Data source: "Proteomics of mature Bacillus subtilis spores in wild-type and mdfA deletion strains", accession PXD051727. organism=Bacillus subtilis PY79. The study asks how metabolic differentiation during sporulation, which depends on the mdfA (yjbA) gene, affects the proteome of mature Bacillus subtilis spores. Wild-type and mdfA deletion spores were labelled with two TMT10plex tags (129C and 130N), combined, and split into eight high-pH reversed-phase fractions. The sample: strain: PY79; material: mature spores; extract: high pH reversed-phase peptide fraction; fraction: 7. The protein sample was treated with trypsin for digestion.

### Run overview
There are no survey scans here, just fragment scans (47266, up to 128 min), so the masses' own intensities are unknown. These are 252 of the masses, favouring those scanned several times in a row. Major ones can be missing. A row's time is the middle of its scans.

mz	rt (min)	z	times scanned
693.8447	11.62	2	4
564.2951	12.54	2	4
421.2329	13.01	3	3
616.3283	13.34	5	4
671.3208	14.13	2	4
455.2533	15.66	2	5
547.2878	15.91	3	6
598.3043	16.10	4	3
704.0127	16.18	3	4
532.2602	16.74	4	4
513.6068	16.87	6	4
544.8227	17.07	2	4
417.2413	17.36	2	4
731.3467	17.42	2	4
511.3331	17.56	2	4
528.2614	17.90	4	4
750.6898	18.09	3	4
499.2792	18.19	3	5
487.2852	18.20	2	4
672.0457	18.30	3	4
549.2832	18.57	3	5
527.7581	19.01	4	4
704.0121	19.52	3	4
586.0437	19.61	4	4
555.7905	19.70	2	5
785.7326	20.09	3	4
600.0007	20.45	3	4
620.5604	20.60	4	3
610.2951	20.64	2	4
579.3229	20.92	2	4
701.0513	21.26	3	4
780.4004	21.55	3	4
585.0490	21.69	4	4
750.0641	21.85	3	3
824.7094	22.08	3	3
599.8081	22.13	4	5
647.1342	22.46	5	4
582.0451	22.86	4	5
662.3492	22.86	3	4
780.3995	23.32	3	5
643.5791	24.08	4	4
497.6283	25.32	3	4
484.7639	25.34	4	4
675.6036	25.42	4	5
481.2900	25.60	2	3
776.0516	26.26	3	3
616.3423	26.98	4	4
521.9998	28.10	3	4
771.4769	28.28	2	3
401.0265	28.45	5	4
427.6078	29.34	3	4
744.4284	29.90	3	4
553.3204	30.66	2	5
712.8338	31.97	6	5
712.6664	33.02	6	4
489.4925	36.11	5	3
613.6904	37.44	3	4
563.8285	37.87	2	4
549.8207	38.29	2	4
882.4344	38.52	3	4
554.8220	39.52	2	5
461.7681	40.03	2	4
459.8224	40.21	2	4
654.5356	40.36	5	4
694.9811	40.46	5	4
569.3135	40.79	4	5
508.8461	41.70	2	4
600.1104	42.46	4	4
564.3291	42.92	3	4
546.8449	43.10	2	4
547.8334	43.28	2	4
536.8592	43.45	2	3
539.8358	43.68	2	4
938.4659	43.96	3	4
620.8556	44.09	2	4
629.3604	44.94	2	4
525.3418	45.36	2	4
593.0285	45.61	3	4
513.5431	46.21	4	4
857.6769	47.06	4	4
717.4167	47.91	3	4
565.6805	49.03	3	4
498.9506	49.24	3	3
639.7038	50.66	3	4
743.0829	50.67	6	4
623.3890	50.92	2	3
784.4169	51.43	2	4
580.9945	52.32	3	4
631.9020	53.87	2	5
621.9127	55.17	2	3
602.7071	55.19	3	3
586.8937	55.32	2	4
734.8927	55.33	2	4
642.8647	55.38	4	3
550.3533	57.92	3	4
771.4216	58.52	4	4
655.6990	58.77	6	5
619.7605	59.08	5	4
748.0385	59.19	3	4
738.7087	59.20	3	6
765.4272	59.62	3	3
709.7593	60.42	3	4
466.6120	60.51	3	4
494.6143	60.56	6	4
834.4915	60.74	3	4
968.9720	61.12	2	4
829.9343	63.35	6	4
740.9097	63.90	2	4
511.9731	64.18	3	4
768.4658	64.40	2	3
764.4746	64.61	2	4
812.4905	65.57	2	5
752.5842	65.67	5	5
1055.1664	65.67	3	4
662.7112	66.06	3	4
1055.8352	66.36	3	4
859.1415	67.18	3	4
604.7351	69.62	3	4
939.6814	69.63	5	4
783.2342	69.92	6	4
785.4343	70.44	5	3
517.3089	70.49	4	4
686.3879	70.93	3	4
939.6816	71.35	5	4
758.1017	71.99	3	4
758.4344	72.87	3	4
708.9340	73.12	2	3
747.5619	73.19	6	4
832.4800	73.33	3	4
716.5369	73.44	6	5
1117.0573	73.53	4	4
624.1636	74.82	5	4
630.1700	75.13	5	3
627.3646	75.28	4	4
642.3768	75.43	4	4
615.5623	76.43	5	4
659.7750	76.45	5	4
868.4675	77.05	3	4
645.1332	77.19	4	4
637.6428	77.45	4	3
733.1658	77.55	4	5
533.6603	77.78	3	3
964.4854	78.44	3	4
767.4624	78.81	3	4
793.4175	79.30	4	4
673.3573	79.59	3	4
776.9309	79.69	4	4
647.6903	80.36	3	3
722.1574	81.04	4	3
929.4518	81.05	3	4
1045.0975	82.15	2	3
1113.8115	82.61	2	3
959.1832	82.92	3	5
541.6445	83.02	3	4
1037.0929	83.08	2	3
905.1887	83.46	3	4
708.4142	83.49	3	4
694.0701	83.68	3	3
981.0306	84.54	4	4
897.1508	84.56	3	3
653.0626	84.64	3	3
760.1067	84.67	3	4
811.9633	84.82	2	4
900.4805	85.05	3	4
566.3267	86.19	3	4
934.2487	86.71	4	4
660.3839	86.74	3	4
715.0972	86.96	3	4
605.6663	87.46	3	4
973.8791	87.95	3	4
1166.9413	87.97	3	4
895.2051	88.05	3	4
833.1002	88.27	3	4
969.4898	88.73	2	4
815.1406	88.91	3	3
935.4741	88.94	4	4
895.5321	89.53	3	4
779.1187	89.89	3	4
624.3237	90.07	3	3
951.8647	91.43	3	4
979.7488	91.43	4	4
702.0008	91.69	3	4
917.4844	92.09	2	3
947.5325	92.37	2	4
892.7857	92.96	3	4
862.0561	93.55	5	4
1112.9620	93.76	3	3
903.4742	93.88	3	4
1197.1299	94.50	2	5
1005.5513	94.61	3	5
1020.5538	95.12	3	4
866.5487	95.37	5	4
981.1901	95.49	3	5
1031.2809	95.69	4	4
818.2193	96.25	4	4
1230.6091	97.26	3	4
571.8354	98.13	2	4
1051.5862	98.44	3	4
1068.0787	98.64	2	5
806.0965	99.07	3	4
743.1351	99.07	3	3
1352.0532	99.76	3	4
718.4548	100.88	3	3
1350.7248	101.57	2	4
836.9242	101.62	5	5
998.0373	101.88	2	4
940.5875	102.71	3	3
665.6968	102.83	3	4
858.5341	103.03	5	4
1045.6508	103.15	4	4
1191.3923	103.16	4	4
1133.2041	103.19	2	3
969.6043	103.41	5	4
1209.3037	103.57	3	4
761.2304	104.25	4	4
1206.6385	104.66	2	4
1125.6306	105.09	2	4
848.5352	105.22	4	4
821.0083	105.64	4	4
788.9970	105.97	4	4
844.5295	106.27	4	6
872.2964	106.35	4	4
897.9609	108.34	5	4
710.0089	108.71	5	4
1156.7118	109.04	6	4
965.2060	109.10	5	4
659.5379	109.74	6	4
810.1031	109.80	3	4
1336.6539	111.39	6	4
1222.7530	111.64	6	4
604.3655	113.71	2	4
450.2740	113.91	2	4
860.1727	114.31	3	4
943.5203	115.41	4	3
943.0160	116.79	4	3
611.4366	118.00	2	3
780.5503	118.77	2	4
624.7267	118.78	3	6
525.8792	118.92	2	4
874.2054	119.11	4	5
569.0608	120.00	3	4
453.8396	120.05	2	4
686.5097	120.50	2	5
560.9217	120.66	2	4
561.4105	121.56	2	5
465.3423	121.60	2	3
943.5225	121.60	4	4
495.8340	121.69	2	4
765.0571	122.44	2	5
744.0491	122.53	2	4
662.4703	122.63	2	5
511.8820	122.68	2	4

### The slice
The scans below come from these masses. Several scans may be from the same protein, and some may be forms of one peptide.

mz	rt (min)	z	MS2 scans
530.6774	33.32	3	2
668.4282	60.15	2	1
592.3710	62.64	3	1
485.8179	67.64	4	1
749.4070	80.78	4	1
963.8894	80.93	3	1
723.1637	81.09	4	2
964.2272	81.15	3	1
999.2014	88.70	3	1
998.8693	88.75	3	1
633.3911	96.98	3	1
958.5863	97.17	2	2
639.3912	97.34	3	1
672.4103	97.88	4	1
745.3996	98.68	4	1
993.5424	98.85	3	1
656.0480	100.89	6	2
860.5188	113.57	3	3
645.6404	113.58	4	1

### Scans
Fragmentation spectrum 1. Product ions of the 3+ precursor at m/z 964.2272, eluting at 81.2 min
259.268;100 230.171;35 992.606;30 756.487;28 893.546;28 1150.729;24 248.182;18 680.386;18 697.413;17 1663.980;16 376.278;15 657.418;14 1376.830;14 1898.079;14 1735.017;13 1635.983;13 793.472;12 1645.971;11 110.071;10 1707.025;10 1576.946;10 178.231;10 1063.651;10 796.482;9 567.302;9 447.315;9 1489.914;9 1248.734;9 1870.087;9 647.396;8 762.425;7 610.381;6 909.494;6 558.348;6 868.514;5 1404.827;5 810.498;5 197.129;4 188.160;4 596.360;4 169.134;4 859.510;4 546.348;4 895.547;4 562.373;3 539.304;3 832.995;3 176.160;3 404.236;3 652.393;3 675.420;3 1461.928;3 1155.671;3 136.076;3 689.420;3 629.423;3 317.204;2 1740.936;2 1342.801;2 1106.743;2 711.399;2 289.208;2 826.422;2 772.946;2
Labelled peaks:
- y1+ +K(tmt), 376.278
- y2+ +A, 447.315
- y3+ +Y, 610.381
- y4+ +S, 697.413
- y5+ +V, 796.482
- y6+ +V, 895.547
- y7+ +P, 992.606
- y8+ +Y, 1155.671
- b1+ +(tmt)-S, 317.204
- b2+ +S, 404.236
- b3+ +Y, 567.302
- b4+ +L, 680.386
- b5+ +I, 793.472
- b6+ +K(tmt), 1150.729
- b8+ +PE, 1376.830
- b9+ +L, 1489.914
- b10+ +S, 1576.946
- b11+ +S, 1663.980
- b12+ +A, 1735.017
- b13+ +Y, 1898.079
- b11-H2O+, 1645.971
- a1+, 289.208
- a3+, 539.304
- a4+, 652.393
- a9+, 1461.928
- a11+, 1635.983
- a12+, 1707.025
- a13+, 1870.087
- Imm-Y, 136.076
- cleaved tag, 230.171
Ranked matches: {"(tmt)-SSYLIK(tmt)PELSSAYPVVSYAK(tmt) with an M+1 precursor": "99%"}
Source protein: Uncharacterized aminotransferase YodT (yodT, O34662)

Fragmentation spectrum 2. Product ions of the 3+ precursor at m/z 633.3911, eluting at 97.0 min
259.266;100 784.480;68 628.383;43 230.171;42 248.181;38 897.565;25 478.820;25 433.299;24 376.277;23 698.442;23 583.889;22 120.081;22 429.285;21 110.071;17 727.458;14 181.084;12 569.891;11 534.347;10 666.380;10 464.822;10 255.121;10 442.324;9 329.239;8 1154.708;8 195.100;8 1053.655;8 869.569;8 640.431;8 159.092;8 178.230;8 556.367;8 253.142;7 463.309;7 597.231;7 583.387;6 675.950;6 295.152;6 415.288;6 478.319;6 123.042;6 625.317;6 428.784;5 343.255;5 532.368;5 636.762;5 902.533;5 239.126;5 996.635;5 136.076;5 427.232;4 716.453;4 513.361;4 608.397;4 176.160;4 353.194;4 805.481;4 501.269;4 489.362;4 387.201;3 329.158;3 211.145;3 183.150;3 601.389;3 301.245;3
Labelled peaks:
- y1+ +K(tmt), 376.277
- y2+ +G, 433.299
- y3+ +V, 532.368
- y4+ +S(-h2o), 601.389
- y5+ +P, 698.442
- y7+ +GF, 902.533
- b1+ +(tmt)-V, 329.239
- b2+ +L, 442.324
- b3+ +A, 513.361
- b4+ +D, 628.383
- b5+ +V, 727.458
- b6+ +G, 784.480
- b7+ +L, 897.565
- b8+ +V, 996.635
- b9+ +G, 1053.655
- y2-H2O+, 415.288
- a1+, 301.245
- a7+, 869.569
- Imm-F, 120.081
- cleaved tag, 230.171
Ranked matches: {"(tmt)-VLADVGLVGFPS(-h2o)VGK(tmt)": "90%"}
Source protein: GTPase Obg (obg, P20964)

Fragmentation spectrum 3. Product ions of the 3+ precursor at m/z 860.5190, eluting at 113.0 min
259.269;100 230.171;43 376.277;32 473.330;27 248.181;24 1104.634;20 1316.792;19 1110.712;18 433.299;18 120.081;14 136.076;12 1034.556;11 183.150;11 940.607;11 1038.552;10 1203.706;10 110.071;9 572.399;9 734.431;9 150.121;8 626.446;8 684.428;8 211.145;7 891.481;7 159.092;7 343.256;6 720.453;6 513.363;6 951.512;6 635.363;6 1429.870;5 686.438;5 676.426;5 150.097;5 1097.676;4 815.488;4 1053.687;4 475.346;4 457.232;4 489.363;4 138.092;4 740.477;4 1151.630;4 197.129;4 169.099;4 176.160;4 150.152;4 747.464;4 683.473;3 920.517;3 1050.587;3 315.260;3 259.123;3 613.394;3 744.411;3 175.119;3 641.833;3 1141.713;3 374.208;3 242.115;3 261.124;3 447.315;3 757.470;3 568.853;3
Labelled peaks:
- y1+ +K(tmt), 376.277
- y2+ +V, 475.346
- y3+ +P, 572.399
- y4+ +N, 686.438
- y5+ +E, 815.488
- b1+ +(tmt)-I, 343.256
- b3+ +GL, 513.363
- b4+ +I, 626.446
- b8+, 940.607
- b9+ +L, 1053.687
- b10+ +G, 1110.712
- a1+, 315.260
- cleaved tag, 230.171
Ranked matches: {"(tmt)-IGLILGSGLGILADEIENPVK(tmt)": "99%"}
Source protein: Purine nucleoside phosphorylase 1 (punA, P46354)

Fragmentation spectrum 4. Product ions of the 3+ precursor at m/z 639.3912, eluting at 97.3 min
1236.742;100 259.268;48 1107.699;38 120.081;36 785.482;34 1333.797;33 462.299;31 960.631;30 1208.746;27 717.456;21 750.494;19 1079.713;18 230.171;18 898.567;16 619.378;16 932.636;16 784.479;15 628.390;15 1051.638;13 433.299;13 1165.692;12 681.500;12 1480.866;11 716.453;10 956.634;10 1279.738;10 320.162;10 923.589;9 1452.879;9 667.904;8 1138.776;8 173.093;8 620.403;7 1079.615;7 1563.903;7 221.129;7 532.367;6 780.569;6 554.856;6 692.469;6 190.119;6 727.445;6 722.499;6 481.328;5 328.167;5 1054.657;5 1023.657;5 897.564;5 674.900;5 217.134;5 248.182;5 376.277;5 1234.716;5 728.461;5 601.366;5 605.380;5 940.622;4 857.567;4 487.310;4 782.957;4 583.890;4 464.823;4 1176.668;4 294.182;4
Relative to scan 2, the neutral mass is about 18.00 Da heavier. The peaks in common include scan 2's b4+, b6+, b7+, y1+, y2+ and y3+. Shifted by that mass: that scan's y5+ to 716.453.
Labelled peaks:
- y1+ +K(tmt), 376.277
- y2+ +G, 433.299
- y3+ +V, 532.367
- y5+ +PS, 716.453
- b4+, 628.390
- b6+ +VG, 784.479
- b7+ +L, 897.564
- Imm-F, 120.081
- cleaved tag, 230.171
Ranked matches: {"(tmt)-VLADVGLVGFPSVGK(tmt)": "90%"}
Source protein: GTPase Obg (obg, P20964)

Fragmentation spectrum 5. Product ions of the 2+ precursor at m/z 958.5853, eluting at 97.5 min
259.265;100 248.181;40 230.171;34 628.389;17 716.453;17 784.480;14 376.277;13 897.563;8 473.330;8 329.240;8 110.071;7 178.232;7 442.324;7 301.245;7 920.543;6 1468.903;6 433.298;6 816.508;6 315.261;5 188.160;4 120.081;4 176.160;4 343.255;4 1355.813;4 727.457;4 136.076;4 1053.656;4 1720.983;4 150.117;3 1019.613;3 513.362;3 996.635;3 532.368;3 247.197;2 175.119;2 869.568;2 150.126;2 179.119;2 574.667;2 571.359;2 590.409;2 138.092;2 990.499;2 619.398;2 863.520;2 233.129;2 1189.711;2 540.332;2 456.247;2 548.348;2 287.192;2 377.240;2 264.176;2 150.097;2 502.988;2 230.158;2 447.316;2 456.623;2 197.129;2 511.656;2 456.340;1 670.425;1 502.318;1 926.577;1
The same neutral mass as scan 4, at another charge and at about the same time. Recurring here: that scan's b4+, b6+, b7+, y1+, y2+, y3+ and y5+.
Labelled peaks:
- y1+ +K(tmt), 376.277
- y2+ +G, 433.298
- y3+ +V, 532.368
- y4+ +S, 619.398
- y5+ +P, 716.453
- y6+ +F, 863.520
- y7+ +G, 920.543
- y8+ +V, 1019.613
- y10+ +GL, 1189.711
- b1+ +(tmt)-V, 329.240
- b2+ +L, 442.324
- b3+ +A, 513.362
- b4+ +D, 628.389
- b5+ +V, 727.457
- b6+ +G, 784.480
- b7+ +L, 897.563
- b8+ +V, 996.635
- b9+ +G, 1053.656
- a1+, 301.245
- a7+, 869.568
- Imm-F, 120.081
- cleaved tag, 230.171
Ranked matches: {"(tmt)-VLADVGLVGFPSVGK(tmt)": "99%"}
Source protein: GTPase Obg (obg, P20964)

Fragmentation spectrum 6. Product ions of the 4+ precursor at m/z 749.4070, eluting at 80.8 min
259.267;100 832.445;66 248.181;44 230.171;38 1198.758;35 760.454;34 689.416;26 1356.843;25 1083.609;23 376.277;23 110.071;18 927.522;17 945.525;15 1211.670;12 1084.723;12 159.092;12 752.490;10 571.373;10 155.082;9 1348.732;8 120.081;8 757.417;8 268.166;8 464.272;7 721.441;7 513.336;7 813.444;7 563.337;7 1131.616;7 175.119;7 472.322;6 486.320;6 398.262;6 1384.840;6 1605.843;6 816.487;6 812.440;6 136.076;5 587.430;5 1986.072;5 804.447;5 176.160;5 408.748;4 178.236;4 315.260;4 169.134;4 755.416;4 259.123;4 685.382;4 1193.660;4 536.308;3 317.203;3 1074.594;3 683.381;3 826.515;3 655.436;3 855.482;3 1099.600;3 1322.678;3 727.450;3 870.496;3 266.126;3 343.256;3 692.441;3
Labelled peaks:
- y1+ +R, 175.119
- y6+, 757.417
- y7+ +L, 870.496
- y8+ +G, 927.522
- y10+ +GV, 1083.609
- y11+ +Q, 1211.670
- y12+ +H, 1348.732
- y15+ +EGA, 1605.843
- y19+, 1986.072
- b1+ +(tmt)-S, 317.203
- b2+ +F, 464.272
- b3+ +V, 563.337
- b6-CH4SO+, 832.445
- b7-CH4SO+, 945.525
- b9-CH4SO+, 1099.600
- Imm-H, 110.071
- Imm-F, 120.081
- cleaved tag, 230.171
Ranked matches: {"(tmt)-SFVM(ox)ADLPGLIEGAHQGVGLGHQFLR": "90%"}
Source protein: GTPase Obg (obg, P20964)

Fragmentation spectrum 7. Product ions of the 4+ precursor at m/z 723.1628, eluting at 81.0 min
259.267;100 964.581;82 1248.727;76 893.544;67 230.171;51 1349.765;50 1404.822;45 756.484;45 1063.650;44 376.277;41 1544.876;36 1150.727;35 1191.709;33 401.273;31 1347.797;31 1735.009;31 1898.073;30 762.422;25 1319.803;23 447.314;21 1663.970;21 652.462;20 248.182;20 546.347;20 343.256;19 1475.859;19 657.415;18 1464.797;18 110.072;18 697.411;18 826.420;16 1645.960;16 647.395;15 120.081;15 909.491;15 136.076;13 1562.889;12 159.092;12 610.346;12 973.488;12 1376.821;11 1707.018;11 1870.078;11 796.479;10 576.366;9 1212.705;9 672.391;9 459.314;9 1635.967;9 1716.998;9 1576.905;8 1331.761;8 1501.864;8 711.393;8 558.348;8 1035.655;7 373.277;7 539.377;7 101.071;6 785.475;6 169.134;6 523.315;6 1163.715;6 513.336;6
Labelled peaks:
- y1+ +K(tmt), 376.277
- y2+ +A, 447.314
- y4+ +SY, 697.411
- y5+ +V, 796.479
- b6+, 1150.727
- b8+ +PE, 1376.821
- b11+ +LSS, 1663.970
- b12+ +A, 1735.009
- b13+ +Y, 1898.073
- b11-H2O+, 1645.960
- b12-H2O+, 1716.998
- a11+, 1635.967
- a12+, 1707.018
- a13+, 1870.078
- Imm-Y, 136.076
- cleaved tag, 230.171
Ranked matches: {"(tmt)-SSYLIK(tmt)PELSSAYPVVSYAK(tmt)": "90%"}
Source protein: Uncharacterized aminotransferase YodT (yodT, O34662)

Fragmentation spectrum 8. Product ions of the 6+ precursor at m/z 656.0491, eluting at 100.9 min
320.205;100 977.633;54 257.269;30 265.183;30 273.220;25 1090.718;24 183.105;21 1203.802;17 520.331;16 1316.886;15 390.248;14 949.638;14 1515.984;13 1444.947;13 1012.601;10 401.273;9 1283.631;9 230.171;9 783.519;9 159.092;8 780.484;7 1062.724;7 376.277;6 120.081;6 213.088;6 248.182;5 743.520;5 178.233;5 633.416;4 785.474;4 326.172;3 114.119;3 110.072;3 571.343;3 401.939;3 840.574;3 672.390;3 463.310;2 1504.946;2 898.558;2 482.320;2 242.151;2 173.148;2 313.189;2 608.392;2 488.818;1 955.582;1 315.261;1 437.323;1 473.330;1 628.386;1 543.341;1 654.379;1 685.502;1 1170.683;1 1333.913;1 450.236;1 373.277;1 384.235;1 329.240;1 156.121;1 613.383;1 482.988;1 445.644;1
Labelled peaks: nothing assigned
Ranked matches: none found

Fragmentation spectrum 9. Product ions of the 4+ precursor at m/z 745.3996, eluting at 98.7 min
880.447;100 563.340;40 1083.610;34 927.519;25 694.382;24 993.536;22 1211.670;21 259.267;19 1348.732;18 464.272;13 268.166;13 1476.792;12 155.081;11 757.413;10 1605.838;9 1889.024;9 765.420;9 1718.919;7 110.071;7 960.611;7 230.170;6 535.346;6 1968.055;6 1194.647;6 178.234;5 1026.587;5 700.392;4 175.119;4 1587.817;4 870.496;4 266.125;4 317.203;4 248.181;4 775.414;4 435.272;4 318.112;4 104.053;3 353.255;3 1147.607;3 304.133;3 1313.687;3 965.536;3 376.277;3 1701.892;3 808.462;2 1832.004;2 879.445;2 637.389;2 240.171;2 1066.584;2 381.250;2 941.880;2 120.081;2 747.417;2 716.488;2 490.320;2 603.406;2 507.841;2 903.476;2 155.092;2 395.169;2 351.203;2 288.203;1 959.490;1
Compared with scan 6, this peptide measures about 16.03 Da lighter. The peaks in common include scan 6's y1+, y6+, y7+, y8+, y10+, y11+, y12+ and y15+.
Labelled peaks:
- y1+ +R, 175.119
- y2+ +L, 288.203
- y3+ +F, 435.272
- y5+ +HQ, 700.392
- y6+ +G, 757.413
- y7+ +L, 870.496
- y8+ +G, 927.519
- y9+ +V, 1026.587
- y10+ +G, 1083.610
- y11+ +Q, 1211.670
- y12+ +H, 1348.732
- y14+ +GA, 1476.792
- y15+ +E, 1605.838
- y16+ +I, 1718.919
- y17+ +L, 1832.004
- y18+ +G, 1889.024
- b1+ +(tmt)-S, 317.203
- b2+ +F, 464.272
- b3+ +V, 563.340
- b4+ +M, 694.382
- b5+ +A, 765.420
- b6+ +D, 880.447
- b7+ +L, 993.536
- b9+ +PG, 1147.607
- y10-NH3+, 1066.584
- y11-NH3+, 1194.647
- y15-H2O+, 1587.817
- y16-NH3+, 1701.892
- y19-H2O+, 1968.055
- b5-H2O+, 747.417
- a3+, 535.346
- a7+, 965.536
- int PG, 155.081
- int HQ, 266.125
- int LPG, 268.166
- int MAD, 318.112
- int LPGL, 381.250
- int EGAH, 395.169
- Imm-M, 104.053
- Imm-H, 110.071
- Imm-F, 120.081
- cleaved tag, 230.170
Ranked matches: {"(tmt)-SFVMADLPGLIEGAHQGVGLGHQFLR": "95%"}
Source protein: GTPase Obg (obg, P20964)

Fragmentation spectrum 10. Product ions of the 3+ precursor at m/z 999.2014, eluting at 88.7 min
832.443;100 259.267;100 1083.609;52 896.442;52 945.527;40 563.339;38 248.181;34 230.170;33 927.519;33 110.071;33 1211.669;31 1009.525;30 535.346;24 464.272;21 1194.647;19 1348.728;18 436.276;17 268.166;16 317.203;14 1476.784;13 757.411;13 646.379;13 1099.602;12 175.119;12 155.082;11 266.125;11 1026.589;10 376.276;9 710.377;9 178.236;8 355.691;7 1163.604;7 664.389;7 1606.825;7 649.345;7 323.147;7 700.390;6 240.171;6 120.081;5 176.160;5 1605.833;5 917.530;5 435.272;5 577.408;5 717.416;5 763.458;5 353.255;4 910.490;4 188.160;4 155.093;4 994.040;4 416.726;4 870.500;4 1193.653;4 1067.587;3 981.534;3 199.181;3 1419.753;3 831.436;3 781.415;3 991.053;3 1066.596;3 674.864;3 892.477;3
Labelled peaks:
- y1+ +R, 175.119
- y3+ +FL, 435.272
- y5+ +HQ, 700.390
- y6+ +G, 757.411
- y7+ +L, 870.500
- y8+ +G, 927.519
- y9+ +V, 1026.589
- y10+ +G, 1083.609
- y11+ +Q, 1211.669
- y12+ +H, 1348.728
- y12++, 674.864
- y13+ +A, 1419.753
- y14+ +G, 1476.784
- y15+ +E, 1605.833
- b1+ +(tmt)-S, 317.203
- b2+ +F, 464.272
- b3+ +V, 563.339
- b4+ +M(ox), 710.377
- b5+ +A, 781.415
- b6+ +D, 896.442
- b7+ +L, 1009.525
- b9+ +PG, 1163.604
- b15++, 892.477
- y8-NH3+, 910.490
- y11-NH3+, 1194.647
- b4-CH4SO+, 646.379
- b5-CH4SO+, 717.416
- b6-CH4SO+, 832.443
- b7-CH4SO+, 945.527
- b9-CH4SO+, 1099.602
- a2+, 436.276
- a3+, 535.346
- a7+, 981.534
- int PG, 155.082
- int HQ, 266.125
- int LPG, 268.166
- int HQG, 323.147
- Imm-H, 110.071
- Imm-F, 120.081
- cleaved tag, 230.170
- y15+ M+1, 1606.825
Ranked matches: {"(tmt)-SFVM(ox)ADLPGLIEGAHQGVGLGHQFLR with an M+1 precursor": "98%"}
Source protein: GTPase Obg (obg, P20964)

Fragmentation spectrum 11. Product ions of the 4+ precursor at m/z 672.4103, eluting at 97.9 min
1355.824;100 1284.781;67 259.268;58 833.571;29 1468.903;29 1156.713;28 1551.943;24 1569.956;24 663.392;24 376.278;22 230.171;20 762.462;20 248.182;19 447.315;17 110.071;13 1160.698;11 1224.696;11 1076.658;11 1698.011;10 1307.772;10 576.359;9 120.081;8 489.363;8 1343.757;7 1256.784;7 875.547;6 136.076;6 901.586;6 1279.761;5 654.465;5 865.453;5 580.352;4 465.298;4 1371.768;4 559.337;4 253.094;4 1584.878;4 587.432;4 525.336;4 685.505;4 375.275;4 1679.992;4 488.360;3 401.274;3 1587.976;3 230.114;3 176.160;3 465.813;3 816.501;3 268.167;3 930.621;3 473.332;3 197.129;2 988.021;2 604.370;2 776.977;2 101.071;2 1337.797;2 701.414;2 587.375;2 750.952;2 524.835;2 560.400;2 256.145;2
Labelled peaks:
- y1+ +K(tmt), 376.278
- y2+ +A, 447.315
- y3+ +E, 576.359
- y4+ +S, 663.392
- y5+ +V, 762.462
- y6+ +I, 875.547
- b1+ +(tmt)-K(tmt), 587.432
- b3+ +VF, 833.571
- b4+ +P, 930.621
- b4++, 465.813
- b6+ +PE, 1156.713
- b7+ +Q, 1284.781
- b8+ +A, 1355.824
- b9+ +I, 1468.903
- b10+ +T, 1569.956
- b11+ +Q, 1698.011
- y3-NH3+, 559.337
- b8-H2O+, 1337.797
- b10-H2O+, 1551.943
- b11-H2O+, 1679.992
- a7+, 1256.784
- int TQ, 230.114
- Imm-Q, 101.071
- Imm-F, 120.081
- cleaved tag, 230.171
Ranked matches: {"(tmt)-K(tmt)VFPPEQAITQLIVSEAK(tmt) with an M+1 precursor": "50%", "(tmt)-K(tmt)VFPPEQAITQIIVSEAK(tmt) with an M+1 precursor": "50%"}
The sequence fits with Ile and with Leu.
Source protein: Uncharacterized aminotransferase YodT (yodT, O34662)

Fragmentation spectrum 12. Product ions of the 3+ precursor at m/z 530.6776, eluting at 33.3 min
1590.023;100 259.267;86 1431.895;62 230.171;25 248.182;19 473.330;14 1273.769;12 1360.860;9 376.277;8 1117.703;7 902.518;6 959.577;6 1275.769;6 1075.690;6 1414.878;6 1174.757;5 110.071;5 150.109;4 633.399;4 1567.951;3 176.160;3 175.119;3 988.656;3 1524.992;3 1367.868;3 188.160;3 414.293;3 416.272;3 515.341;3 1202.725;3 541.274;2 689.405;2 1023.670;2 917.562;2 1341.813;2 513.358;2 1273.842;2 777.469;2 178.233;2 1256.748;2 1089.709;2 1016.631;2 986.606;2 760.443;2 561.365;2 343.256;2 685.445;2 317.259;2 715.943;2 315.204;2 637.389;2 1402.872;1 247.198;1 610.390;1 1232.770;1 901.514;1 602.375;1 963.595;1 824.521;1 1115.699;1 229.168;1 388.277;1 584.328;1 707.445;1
Labelled peaks:
- y1+ +K(tmt), 376.277
- y2+ +P, 473.330
- y5+ +SAK(tmt), 988.656
- y6+ +S, 1075.690
- y7+ +V, 1174.757
- b2+ +(tmt)-SV, 416.272
- b3+ +V, 515.341
- b4+ +S, 602.375
- b5+ +S, 689.405
- b6+ +A, 760.443
- b7+ +K(tmt), 1117.703
- a2+, 388.277
- a7+, 1089.709
- p+, 1590.023
- cleaved tag, 230.171
Ranked matches: {"(tmt)-SVVSSAK(tmt)PK(tmt)": "90%"}
Source protein: GTPase Obg (obg, P20964)

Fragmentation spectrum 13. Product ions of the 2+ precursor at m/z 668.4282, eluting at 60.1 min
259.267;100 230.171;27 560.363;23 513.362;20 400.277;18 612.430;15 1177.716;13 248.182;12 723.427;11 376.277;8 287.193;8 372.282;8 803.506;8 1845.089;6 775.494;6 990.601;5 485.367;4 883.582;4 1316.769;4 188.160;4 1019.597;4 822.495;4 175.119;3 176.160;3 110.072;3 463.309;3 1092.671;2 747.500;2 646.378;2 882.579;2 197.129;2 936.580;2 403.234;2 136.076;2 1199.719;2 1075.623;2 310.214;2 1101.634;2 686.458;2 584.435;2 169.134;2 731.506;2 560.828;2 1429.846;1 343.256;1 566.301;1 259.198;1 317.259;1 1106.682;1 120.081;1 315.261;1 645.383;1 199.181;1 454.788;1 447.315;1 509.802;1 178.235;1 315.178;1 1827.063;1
Labelled peaks:
- y1+ +K(tmt), 376.277
- y2+ +S, 463.309
- y3+ +P, 560.363
- y4+ +Y, 723.427
- y5+ +V, 822.495
- b1+ +(tmt)-G, 287.193
- b2+ +L, 400.277
- b3+ +I, 513.362
- b4+ +V, 612.430
- b5+ +Y, 775.494
- y5-NH3++, 403.234
- a1+, 259.198
- a2+, 372.282
- a3+, 485.367
- a4+, 584.435
- a5+, 747.500
- Imm-Y, 136.076
- cleaved tag, 230.171
Ranked matches: {"(tmt)-GLIVYPSK(tmt) with an M+1 precursor": "99%"}
Source protein: Uncharacterized aminotransferase YodT (yodT, O34662)

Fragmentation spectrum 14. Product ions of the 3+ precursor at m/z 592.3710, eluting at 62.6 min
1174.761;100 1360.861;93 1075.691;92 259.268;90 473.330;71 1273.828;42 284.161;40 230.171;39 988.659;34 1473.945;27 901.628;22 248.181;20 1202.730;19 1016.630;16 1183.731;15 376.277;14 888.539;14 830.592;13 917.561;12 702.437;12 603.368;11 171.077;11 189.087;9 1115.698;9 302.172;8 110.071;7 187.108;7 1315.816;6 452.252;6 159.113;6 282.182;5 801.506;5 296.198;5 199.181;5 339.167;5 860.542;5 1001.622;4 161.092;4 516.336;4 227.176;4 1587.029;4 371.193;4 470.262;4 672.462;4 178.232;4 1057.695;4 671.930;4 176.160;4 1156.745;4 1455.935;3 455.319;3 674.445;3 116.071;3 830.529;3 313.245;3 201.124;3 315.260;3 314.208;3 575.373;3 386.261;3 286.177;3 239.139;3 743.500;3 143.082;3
Relative to scan 12, this peptide measures about 185.08 Da heavier. Shared peaks include scan 12's y1+, y2+, y5+, y6+ and y7+.
Labelled peaks:
- y1+ +K(tmt), 376.277
- y2+ +P, 473.330
- y3+ +K(tmt), 830.592
- y4+ +A, 901.628
- y5+ +S, 988.659
- y6+ +S, 1075.691
- y7+ +V, 1174.761
- y8+ +V, 1273.828
- y9+ +S, 1360.861
- y10+ +L, 1473.945
- y11+ +L, 1587.029
- b2+ +ST, 189.087
- b3+ +L, 302.172
- y2-H2O+, 455.319
- y7-H2O+, 1156.745
- y9-H2O++, 671.930
- y10-H2O+, 1455.935
- b2-H2O+, 171.077
- b3-H2O+, 284.161
- a2+, 161.092
- int SV-CO, 159.113
- int SV, 187.108
- int LL-CO, 199.181
- int LS, 201.124
- int LL, 227.176
- int SVV, 286.177
- int LLS-H2O, 296.198
- int LLS, 314.208
- int SAK(tmt), 516.336
- int SSAK(tmt), 603.368
- cleaved tag, 230.171
Ranked matches: {"STLLSVVSSAK(tmt)PK(tmt)": "99%"}
Source protein: GTPase Obg (obg, P20964)

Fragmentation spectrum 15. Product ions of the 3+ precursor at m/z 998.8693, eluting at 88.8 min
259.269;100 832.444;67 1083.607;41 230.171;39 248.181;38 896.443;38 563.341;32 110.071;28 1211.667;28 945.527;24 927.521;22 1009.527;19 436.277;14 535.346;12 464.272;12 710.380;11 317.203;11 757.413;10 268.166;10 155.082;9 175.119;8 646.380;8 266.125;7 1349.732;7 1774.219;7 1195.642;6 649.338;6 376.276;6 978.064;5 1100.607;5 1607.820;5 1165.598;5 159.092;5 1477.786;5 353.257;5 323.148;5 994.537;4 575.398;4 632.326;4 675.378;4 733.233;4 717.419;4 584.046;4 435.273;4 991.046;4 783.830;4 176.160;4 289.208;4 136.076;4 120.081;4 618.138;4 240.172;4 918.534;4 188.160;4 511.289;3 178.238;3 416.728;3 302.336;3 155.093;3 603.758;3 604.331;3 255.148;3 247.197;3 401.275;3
Same neutral mass as scan 6, at another charge, but 8 min later. Recurring here: that scan's b1+, b2+, b3+, y1+, y6+, y8+, y10+ and y11+.
Labelled peaks:
- y1+ +R, 175.119
- y3+ +FL, 435.273
- y6+ +GHQ, 757.413
- y8+ +GL, 927.521
- y10+ +GV, 1083.607
- y11+ +Q, 1211.667
- b1+ +(tmt)-S, 317.203
- b2+ +F, 464.272
- b3+ +V, 563.341
- b4+ +M(ox), 710.380
- b6+ +AD, 896.443
- b7+ +L, 1009.527
- b4-CH4SO+, 646.380
- b5-CH4SO+, 717.419
- b6-CH4SO+, 832.444
- b7-CH4SO+, 945.527
- a1+, 289.208
- a2+, 436.277
- a3+, 535.346
- int GAH, 266.125
- int LPG, 268.166
- int HQG, 323.148
- Imm-H, 110.071
- Imm-F, 120.081
- cleaved tag, 230.171
Ranked matches: {"(tmt)-SFVM(ox)ADLPGLIEGAHQGVGLGHQFLR": "90%"}
Source protein: GTPase Obg (obg, P20964)

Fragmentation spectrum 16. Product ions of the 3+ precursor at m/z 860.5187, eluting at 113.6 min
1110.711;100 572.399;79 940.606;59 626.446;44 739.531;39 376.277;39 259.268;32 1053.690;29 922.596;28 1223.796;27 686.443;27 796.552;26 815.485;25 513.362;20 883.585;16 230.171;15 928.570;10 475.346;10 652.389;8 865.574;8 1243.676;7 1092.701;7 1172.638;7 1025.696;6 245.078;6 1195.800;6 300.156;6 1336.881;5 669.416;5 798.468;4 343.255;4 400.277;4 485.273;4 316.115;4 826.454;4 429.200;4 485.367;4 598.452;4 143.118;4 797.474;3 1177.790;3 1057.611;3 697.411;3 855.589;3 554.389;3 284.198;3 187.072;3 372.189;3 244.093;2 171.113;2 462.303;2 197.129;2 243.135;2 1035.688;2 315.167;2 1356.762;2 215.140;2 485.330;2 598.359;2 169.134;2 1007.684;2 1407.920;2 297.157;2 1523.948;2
The same precursor as scan 3. The peaks in common include that scan's b8+, b9+, b10+, y1+, y2+, y3+, y4+ and y5+.
Labelled peaks:
- y1+ +K(tmt), 376.277
- y2+ +V, 475.346
- y3+ +P, 572.399
- y4+ +N, 686.443
- y5+ +E, 815.485
- y6+ +I, 928.570
- y7+ +E, 1057.611
- y8+ +D, 1172.638
- y9+ +A, 1243.676
- y10+ +L, 1356.762
- b1+ +(tmt)-I, 343.255
- b2+ +G, 400.277
- b3+ +L, 513.362
- b4+ +I, 626.446
- b5+ +L, 739.531
- b6+ +G, 796.552
- b7+ +S, 883.585
- b8+ +G, 940.606
- b9+ +L, 1053.690
- b10+ +G, 1110.711
- b11+ +I, 1223.796
- b12+ +L, 1336.881
- b13+ +A, 1407.920
- y3-H2O+, 554.389
- y4-NH3+, 669.416
- y5-H2O+, 797.474
- b7-H2O+, 865.574
- b8-H2O+, 922.596
- b9-H2O+, 1035.688
- b10-H2O+, 1092.701
- a3+, 485.367
- a4+, 598.452
- a7+, 855.589
- a9+, 1025.696
- a11+, 1195.800
- int GL-CO, 143.118
- int PV-CO, 169.134
- int GL, 171.113
- int AD, 187.072
- int PV, 197.129
- int EI-CO, 215.140
- int EI, 243.135
- int EN, 244.093
- int DE, 245.078
- int GLI, 284.198
- int LAD, 300.156
- int LGSG, 315.167
- int ADE, 316.115
- int LADE, 429.200
- cleaved tag, 230.171
Ranked matches: {"(tmt)-IGLILGSGLGILADEIENPVK(tmt)": "99%"}
Source protein: Purine nucleoside phosphorylase 1 (punA, P46354)

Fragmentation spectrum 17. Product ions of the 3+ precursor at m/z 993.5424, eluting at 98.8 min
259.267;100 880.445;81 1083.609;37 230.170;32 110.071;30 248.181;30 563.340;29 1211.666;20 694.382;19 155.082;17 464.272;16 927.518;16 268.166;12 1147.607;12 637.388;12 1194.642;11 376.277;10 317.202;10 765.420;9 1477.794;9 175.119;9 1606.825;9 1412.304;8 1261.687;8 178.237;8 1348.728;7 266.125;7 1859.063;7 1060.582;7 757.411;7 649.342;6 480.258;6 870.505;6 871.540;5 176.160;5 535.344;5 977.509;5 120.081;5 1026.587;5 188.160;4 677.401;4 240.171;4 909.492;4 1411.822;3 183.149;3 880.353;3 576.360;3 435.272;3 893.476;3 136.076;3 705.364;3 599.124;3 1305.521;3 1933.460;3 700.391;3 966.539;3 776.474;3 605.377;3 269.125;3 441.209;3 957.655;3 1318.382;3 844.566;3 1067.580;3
Same neutral mass as scan 9, at another charge and at about the same time. Recurring here: scan 9's y3+, y5+, y6+, y8+, y9+, y10+, y11+ and y12+.
Labelled peaks:
- y1+ +R, 175.119
- y3+ +FL, 435.272
- y5+ +HQ, 700.391
- y6+ +G, 757.411
- y8+ +GL, 927.518
- y9+ +V, 1026.587
- y10+ +G, 1083.609
- y11+ +Q, 1211.666
- y12+ +H, 1348.728
- b1+ +(tmt)-S, 317.202
- b2+ +F, 464.272
- b3+ +V, 563.340
- b4+ +M, 694.382
- b5+ +A, 765.420
- b6+ +D, 880.445
- b9+ +LPG, 1147.607
- y11-NH3+, 1194.642
- a3+, 535.344
- int PG, 155.082
- int HQ, 266.125
- int LPG, 268.166
- Imm-H, 110.071
- Imm-F, 120.081
- cleaved tag, 230.170
Ranked matches: {"(tmt)-SFVMADLPGLIEGAHQGVGLGHQFLR": "90%"}
Source protein: GTPase Obg (obg, P20964)

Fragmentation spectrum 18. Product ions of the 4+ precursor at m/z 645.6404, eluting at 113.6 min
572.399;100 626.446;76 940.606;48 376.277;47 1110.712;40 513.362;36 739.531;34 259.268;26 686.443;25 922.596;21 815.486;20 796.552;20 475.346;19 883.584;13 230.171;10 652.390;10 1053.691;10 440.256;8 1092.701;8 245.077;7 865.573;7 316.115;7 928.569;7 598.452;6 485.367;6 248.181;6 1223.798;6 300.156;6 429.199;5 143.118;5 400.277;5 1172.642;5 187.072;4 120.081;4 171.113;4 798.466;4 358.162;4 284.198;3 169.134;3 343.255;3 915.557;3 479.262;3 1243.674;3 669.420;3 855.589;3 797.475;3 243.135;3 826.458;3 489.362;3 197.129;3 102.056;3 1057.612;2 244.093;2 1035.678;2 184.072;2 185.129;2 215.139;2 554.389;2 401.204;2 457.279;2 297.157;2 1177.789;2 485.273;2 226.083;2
The same neutral mass as scan 16, in a different charge state and at about the same time. Shared peaks include that scan's y2+, y3+, y4+, y5+, y6+, y7+, y8+ and y9+.
Labelled peaks:
- y1+ +K(tmt), 376.277
- y2+ +V, 475.346
- y3+ +P, 572.399
- y4+ +N, 686.443
- y5+ +E, 815.486
- y6+ +I, 928.569
- y7+ +E, 1057.612
- y8+ +D, 1172.642
- y9+ +A, 1243.674
- b1+ +(tmt)-I, 343.255
- b2+ +G, 400.277
- b3+ +L, 513.362
- b4+ +I, 626.446
- b5+ +L, 739.531
- b6+ +G, 796.552
- b7+ +S, 883.584
- b8+ +G, 940.606
- b9+ +L, 1053.691
- b10+ +G, 1110.712
- b11+ +I, 1223.798
- y3-H2O+, 554.389
- y4-NH3+, 669.420
- y5-H2O+, 797.475
- y5-NH3+, 798.466
- b7-H2O+, 865.573
- b8-H2O+, 922.596
- b9-H2O+, 1035.678
- b10-H2O+, 1092.701
- a3+, 485.367
- a4+, 598.452
- a7+, 855.589
- int GL-CO, 143.118
- int PV-CO, 169.134
- int GL, 171.113
- int LA, 185.129
- int AD, 187.072
- int PV, 197.129
- int EI-CO, 215.139
- int EN-H2O, 226.083
- int EI, 243.135
- int EN, 244.093
- int DE, 245.077
- int GLI, 284.198
- int LAD, 300.156
- int ADE, 316.115
- int DEI, 358.162
- int LADE, 429.199
- Imm-E, 102.056
- cleaved tag, 230.171
Ranked matches: {"(tmt)-IGLILGSGLGILADEIENPVK(tmt)": "99%"}
Source protein: Purine nucleoside phosphorylase 1 (punA, P46354)

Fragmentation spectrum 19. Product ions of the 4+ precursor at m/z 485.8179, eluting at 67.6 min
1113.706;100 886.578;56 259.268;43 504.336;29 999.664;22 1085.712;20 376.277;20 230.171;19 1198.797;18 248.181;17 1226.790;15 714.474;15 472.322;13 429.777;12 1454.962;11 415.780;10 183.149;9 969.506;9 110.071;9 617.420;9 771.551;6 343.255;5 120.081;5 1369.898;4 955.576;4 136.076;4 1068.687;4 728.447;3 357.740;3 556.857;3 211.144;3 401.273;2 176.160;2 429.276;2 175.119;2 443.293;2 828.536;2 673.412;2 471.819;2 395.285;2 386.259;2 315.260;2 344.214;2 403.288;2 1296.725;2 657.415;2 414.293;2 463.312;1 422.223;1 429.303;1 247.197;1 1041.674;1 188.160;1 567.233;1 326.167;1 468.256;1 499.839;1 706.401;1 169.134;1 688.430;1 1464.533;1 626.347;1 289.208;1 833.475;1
Labelled peaks:
- y1+ +K(tmt), 376.277
- y2+ +Q, 504.336
- y3+ +I, 617.420
- y4+ +P, 714.474
- y4++, 357.740
- b1+ +(tmt)-I, 343.255
- b2+ +A, 414.293
- b3+ +K(tmt), 771.551
- b4+ +D, 886.578
- b5+ +L, 999.664
- b6+ +N, 1113.706
- b7+ +I, 1226.790
- a1+, 315.260
- a6+, 1085.712
- a7+, 1198.797
- int IP-CO, 183.149
- int IP, 211.144
- int AK(tmt), 429.303
- int AK(tmt)DL, 657.415
- cleaved tag, 230.171
Ranked matches: {"(tmt)-IAK(tmt)DLNIPIQK(tmt)": "99%"}
Source protein: Purine nucleoside phosphorylase 1 (punA, P46354)

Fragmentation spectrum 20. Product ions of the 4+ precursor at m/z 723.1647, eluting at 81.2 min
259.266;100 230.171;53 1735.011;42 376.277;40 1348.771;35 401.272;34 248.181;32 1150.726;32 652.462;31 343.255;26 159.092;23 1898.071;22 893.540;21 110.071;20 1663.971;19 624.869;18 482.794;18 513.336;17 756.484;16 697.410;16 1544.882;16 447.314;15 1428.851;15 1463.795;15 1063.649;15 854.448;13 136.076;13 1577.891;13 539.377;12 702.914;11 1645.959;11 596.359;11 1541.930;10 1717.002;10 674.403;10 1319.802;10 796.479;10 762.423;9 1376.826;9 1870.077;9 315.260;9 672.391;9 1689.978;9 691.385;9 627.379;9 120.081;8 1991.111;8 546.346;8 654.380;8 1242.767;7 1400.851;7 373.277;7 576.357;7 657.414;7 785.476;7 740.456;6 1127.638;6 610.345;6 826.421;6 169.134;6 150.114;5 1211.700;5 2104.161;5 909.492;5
Same precursor as scan 7 and at about the same time. The peaks in common include that scan's b8+, b11+, b12+, b13+, y1+, y2+, y4+ and y5+.
Labelled peaks:
- y1+ +K(tmt), 376.277
- y2+ +A, 447.314
- y4+ +SY, 697.410
- y5+ +V, 796.479
- b6+, 1150.726
- b8+ +PE, 1376.826
- b11+ +LSS, 1663.971
- b12+ +A, 1735.011
- b13+ +Y, 1898.071
- b11-H2O+, 1645.959
- b12-H2O+, 1717.002
- a13+, 1870.077
- Imm-Y, 136.076
- cleaved tag, 230.171
Ranked matches: {"(tmt)-SSYLIK(tmt)PELSSAYPVVSYAK(tmt)": "90%"}
Source protein: Uncharacterized aminotransferase YodT (yodT, O34662)

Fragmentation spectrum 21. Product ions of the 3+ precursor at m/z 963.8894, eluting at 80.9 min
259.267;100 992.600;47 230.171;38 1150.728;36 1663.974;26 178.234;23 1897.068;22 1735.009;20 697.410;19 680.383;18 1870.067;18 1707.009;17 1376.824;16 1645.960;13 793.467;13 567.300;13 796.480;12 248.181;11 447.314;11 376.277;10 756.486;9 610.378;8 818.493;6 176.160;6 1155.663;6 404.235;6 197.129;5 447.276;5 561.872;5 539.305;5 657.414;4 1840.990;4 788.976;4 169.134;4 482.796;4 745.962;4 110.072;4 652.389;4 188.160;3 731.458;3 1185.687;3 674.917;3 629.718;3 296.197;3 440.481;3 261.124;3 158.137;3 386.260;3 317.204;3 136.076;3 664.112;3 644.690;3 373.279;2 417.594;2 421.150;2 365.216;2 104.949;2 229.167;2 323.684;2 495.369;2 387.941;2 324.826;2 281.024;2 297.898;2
The same neutral mass as scan 20, at another charge and at about the same time. Recurring here: scan 20's b6+, b8+, b11+, b12+, y1+, y2+, y4+ and y5+.
Labelled peaks:
- y1+ +K(tmt), 376.277
- y2+ +A, 447.314
- y3+ +Y, 610.378
- y4+ +S, 697.410
- y5+ +V, 796.480
- y7+ +PV, 992.600
- y8+ +Y, 1155.663
- b1+ +(tmt)-S, 317.204
- b2+ +S, 404.235
- b3+ +Y, 567.300
- b4+ +L, 680.383
- b5+ +I, 793.467
- b6+ +K(tmt), 1150.728
- b8+ +PE, 1376.824
- b10++ +LS, 788.976
- b11+ +S, 1663.974
- b12+ +A, 1735.009
- b11-H2O+, 1645.960
- a3+, 539.305
- a4+, 652.389
- a12+, 1707.009
- int PV-CO, 169.134
- int PV, 197.129
- int YP, 261.124
- int PVV, 296.197
- Imm-Y, 136.076
- cleaved tag, 230.171
Ranked matches: {"(tmt)-SSYLIK(tmt)PELSSAYPVVSYAK(tmt)": "99%"}
Source protein: Uncharacterized aminotransferase YodT (yodT, O34662)

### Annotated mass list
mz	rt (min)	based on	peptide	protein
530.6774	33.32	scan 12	(tmt)-SVVSSAK(tmt)PK(tmt)	obg
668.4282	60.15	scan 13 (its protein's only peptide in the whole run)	(tmt)-GLIVYPSK(tmt) with an M+1 precursor	yodT (rests on one peptide)
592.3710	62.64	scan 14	STLLSVVSSAK(tmt)PK(tmt)	obg
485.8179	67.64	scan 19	(tmt)-IAK(tmt)DLNIPIQK(tmt)	punA
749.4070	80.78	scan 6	(tmt)-SFVM(ox)ADLPGLIEGAHQGVGLGHQFLR	obg
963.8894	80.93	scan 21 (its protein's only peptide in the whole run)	(tmt)-SSYLIK(tmt)PELSSAYPVVSYAK(tmt)	yodT (rests on one peptide)
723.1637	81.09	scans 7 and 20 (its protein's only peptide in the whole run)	(tmt)-SSYLIK(tmt)PELSSAYPVVSYAK(tmt)	yodT (rests on one peptide)
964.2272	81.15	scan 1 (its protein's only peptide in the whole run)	(tmt)-SSYLIK(tmt)PELSSAYPVVSYAK(tmt) with an M+1 precursor	yodT (rests on one peptide)
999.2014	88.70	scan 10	(tmt)-SFVM(ox)ADLPGLIEGAHQGVGLGHQFLR with an M+1 precursor	obg
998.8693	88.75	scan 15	(tmt)-SFVM(ox)ADLPGLIEGAHQGVGLGHQFLR	obg
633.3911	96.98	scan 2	(tmt)-VLADVGLVGFPS(-h2o)VGK(tmt)	obg
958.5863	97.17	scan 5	(tmt)-VLADVGLVGFPSVGK(tmt)	obg
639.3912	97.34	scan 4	(tmt)-VLADVGLVGFPSVGK(tmt)	obg
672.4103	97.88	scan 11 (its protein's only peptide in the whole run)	(tmt)-K(tmt)VFPPEQAITQLIVSEAK(tmt) with an M+1 precursor (I or L uncertain)	yodT (rests on one peptide)
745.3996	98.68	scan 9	(tmt)-SFVMADLPGLIEGAHQGVGLGHQFLR	obg
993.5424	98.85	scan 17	(tmt)-SFVMADLPGLIEGAHQGVGLGHQFLR	obg
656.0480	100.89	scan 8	unassigned	-
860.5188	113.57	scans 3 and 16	(tmt)-IGLILGSGLGILADEIENPVK(tmt)	punA
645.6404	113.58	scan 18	(tmt)-IGLILGSGLGILADEIENPVK(tmt)	punA

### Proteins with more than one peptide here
- Scans 1, 7, 11, 13, 20 and 21: 3 peptides of Uncharacterized aminotransferase YodT (yodT, O34662). These scans cover residues 2-21, 372-389 and 392-399 of its 444 residues.
- Scans 2, 4, 5, 6, 9, 10, 12, 14, 15 and 17: 4 peptides of GTPase Obg (obg, P20964). These scans cover residues 157-184 and 207-232 of its 428 residues.
- Scans 3, 16, 18 and 19: 2 peptides of Purine nucleoside phosphorylase 1 (punA, P46354). These scans cover residues 22-42 and 169-179 of its 271 residues.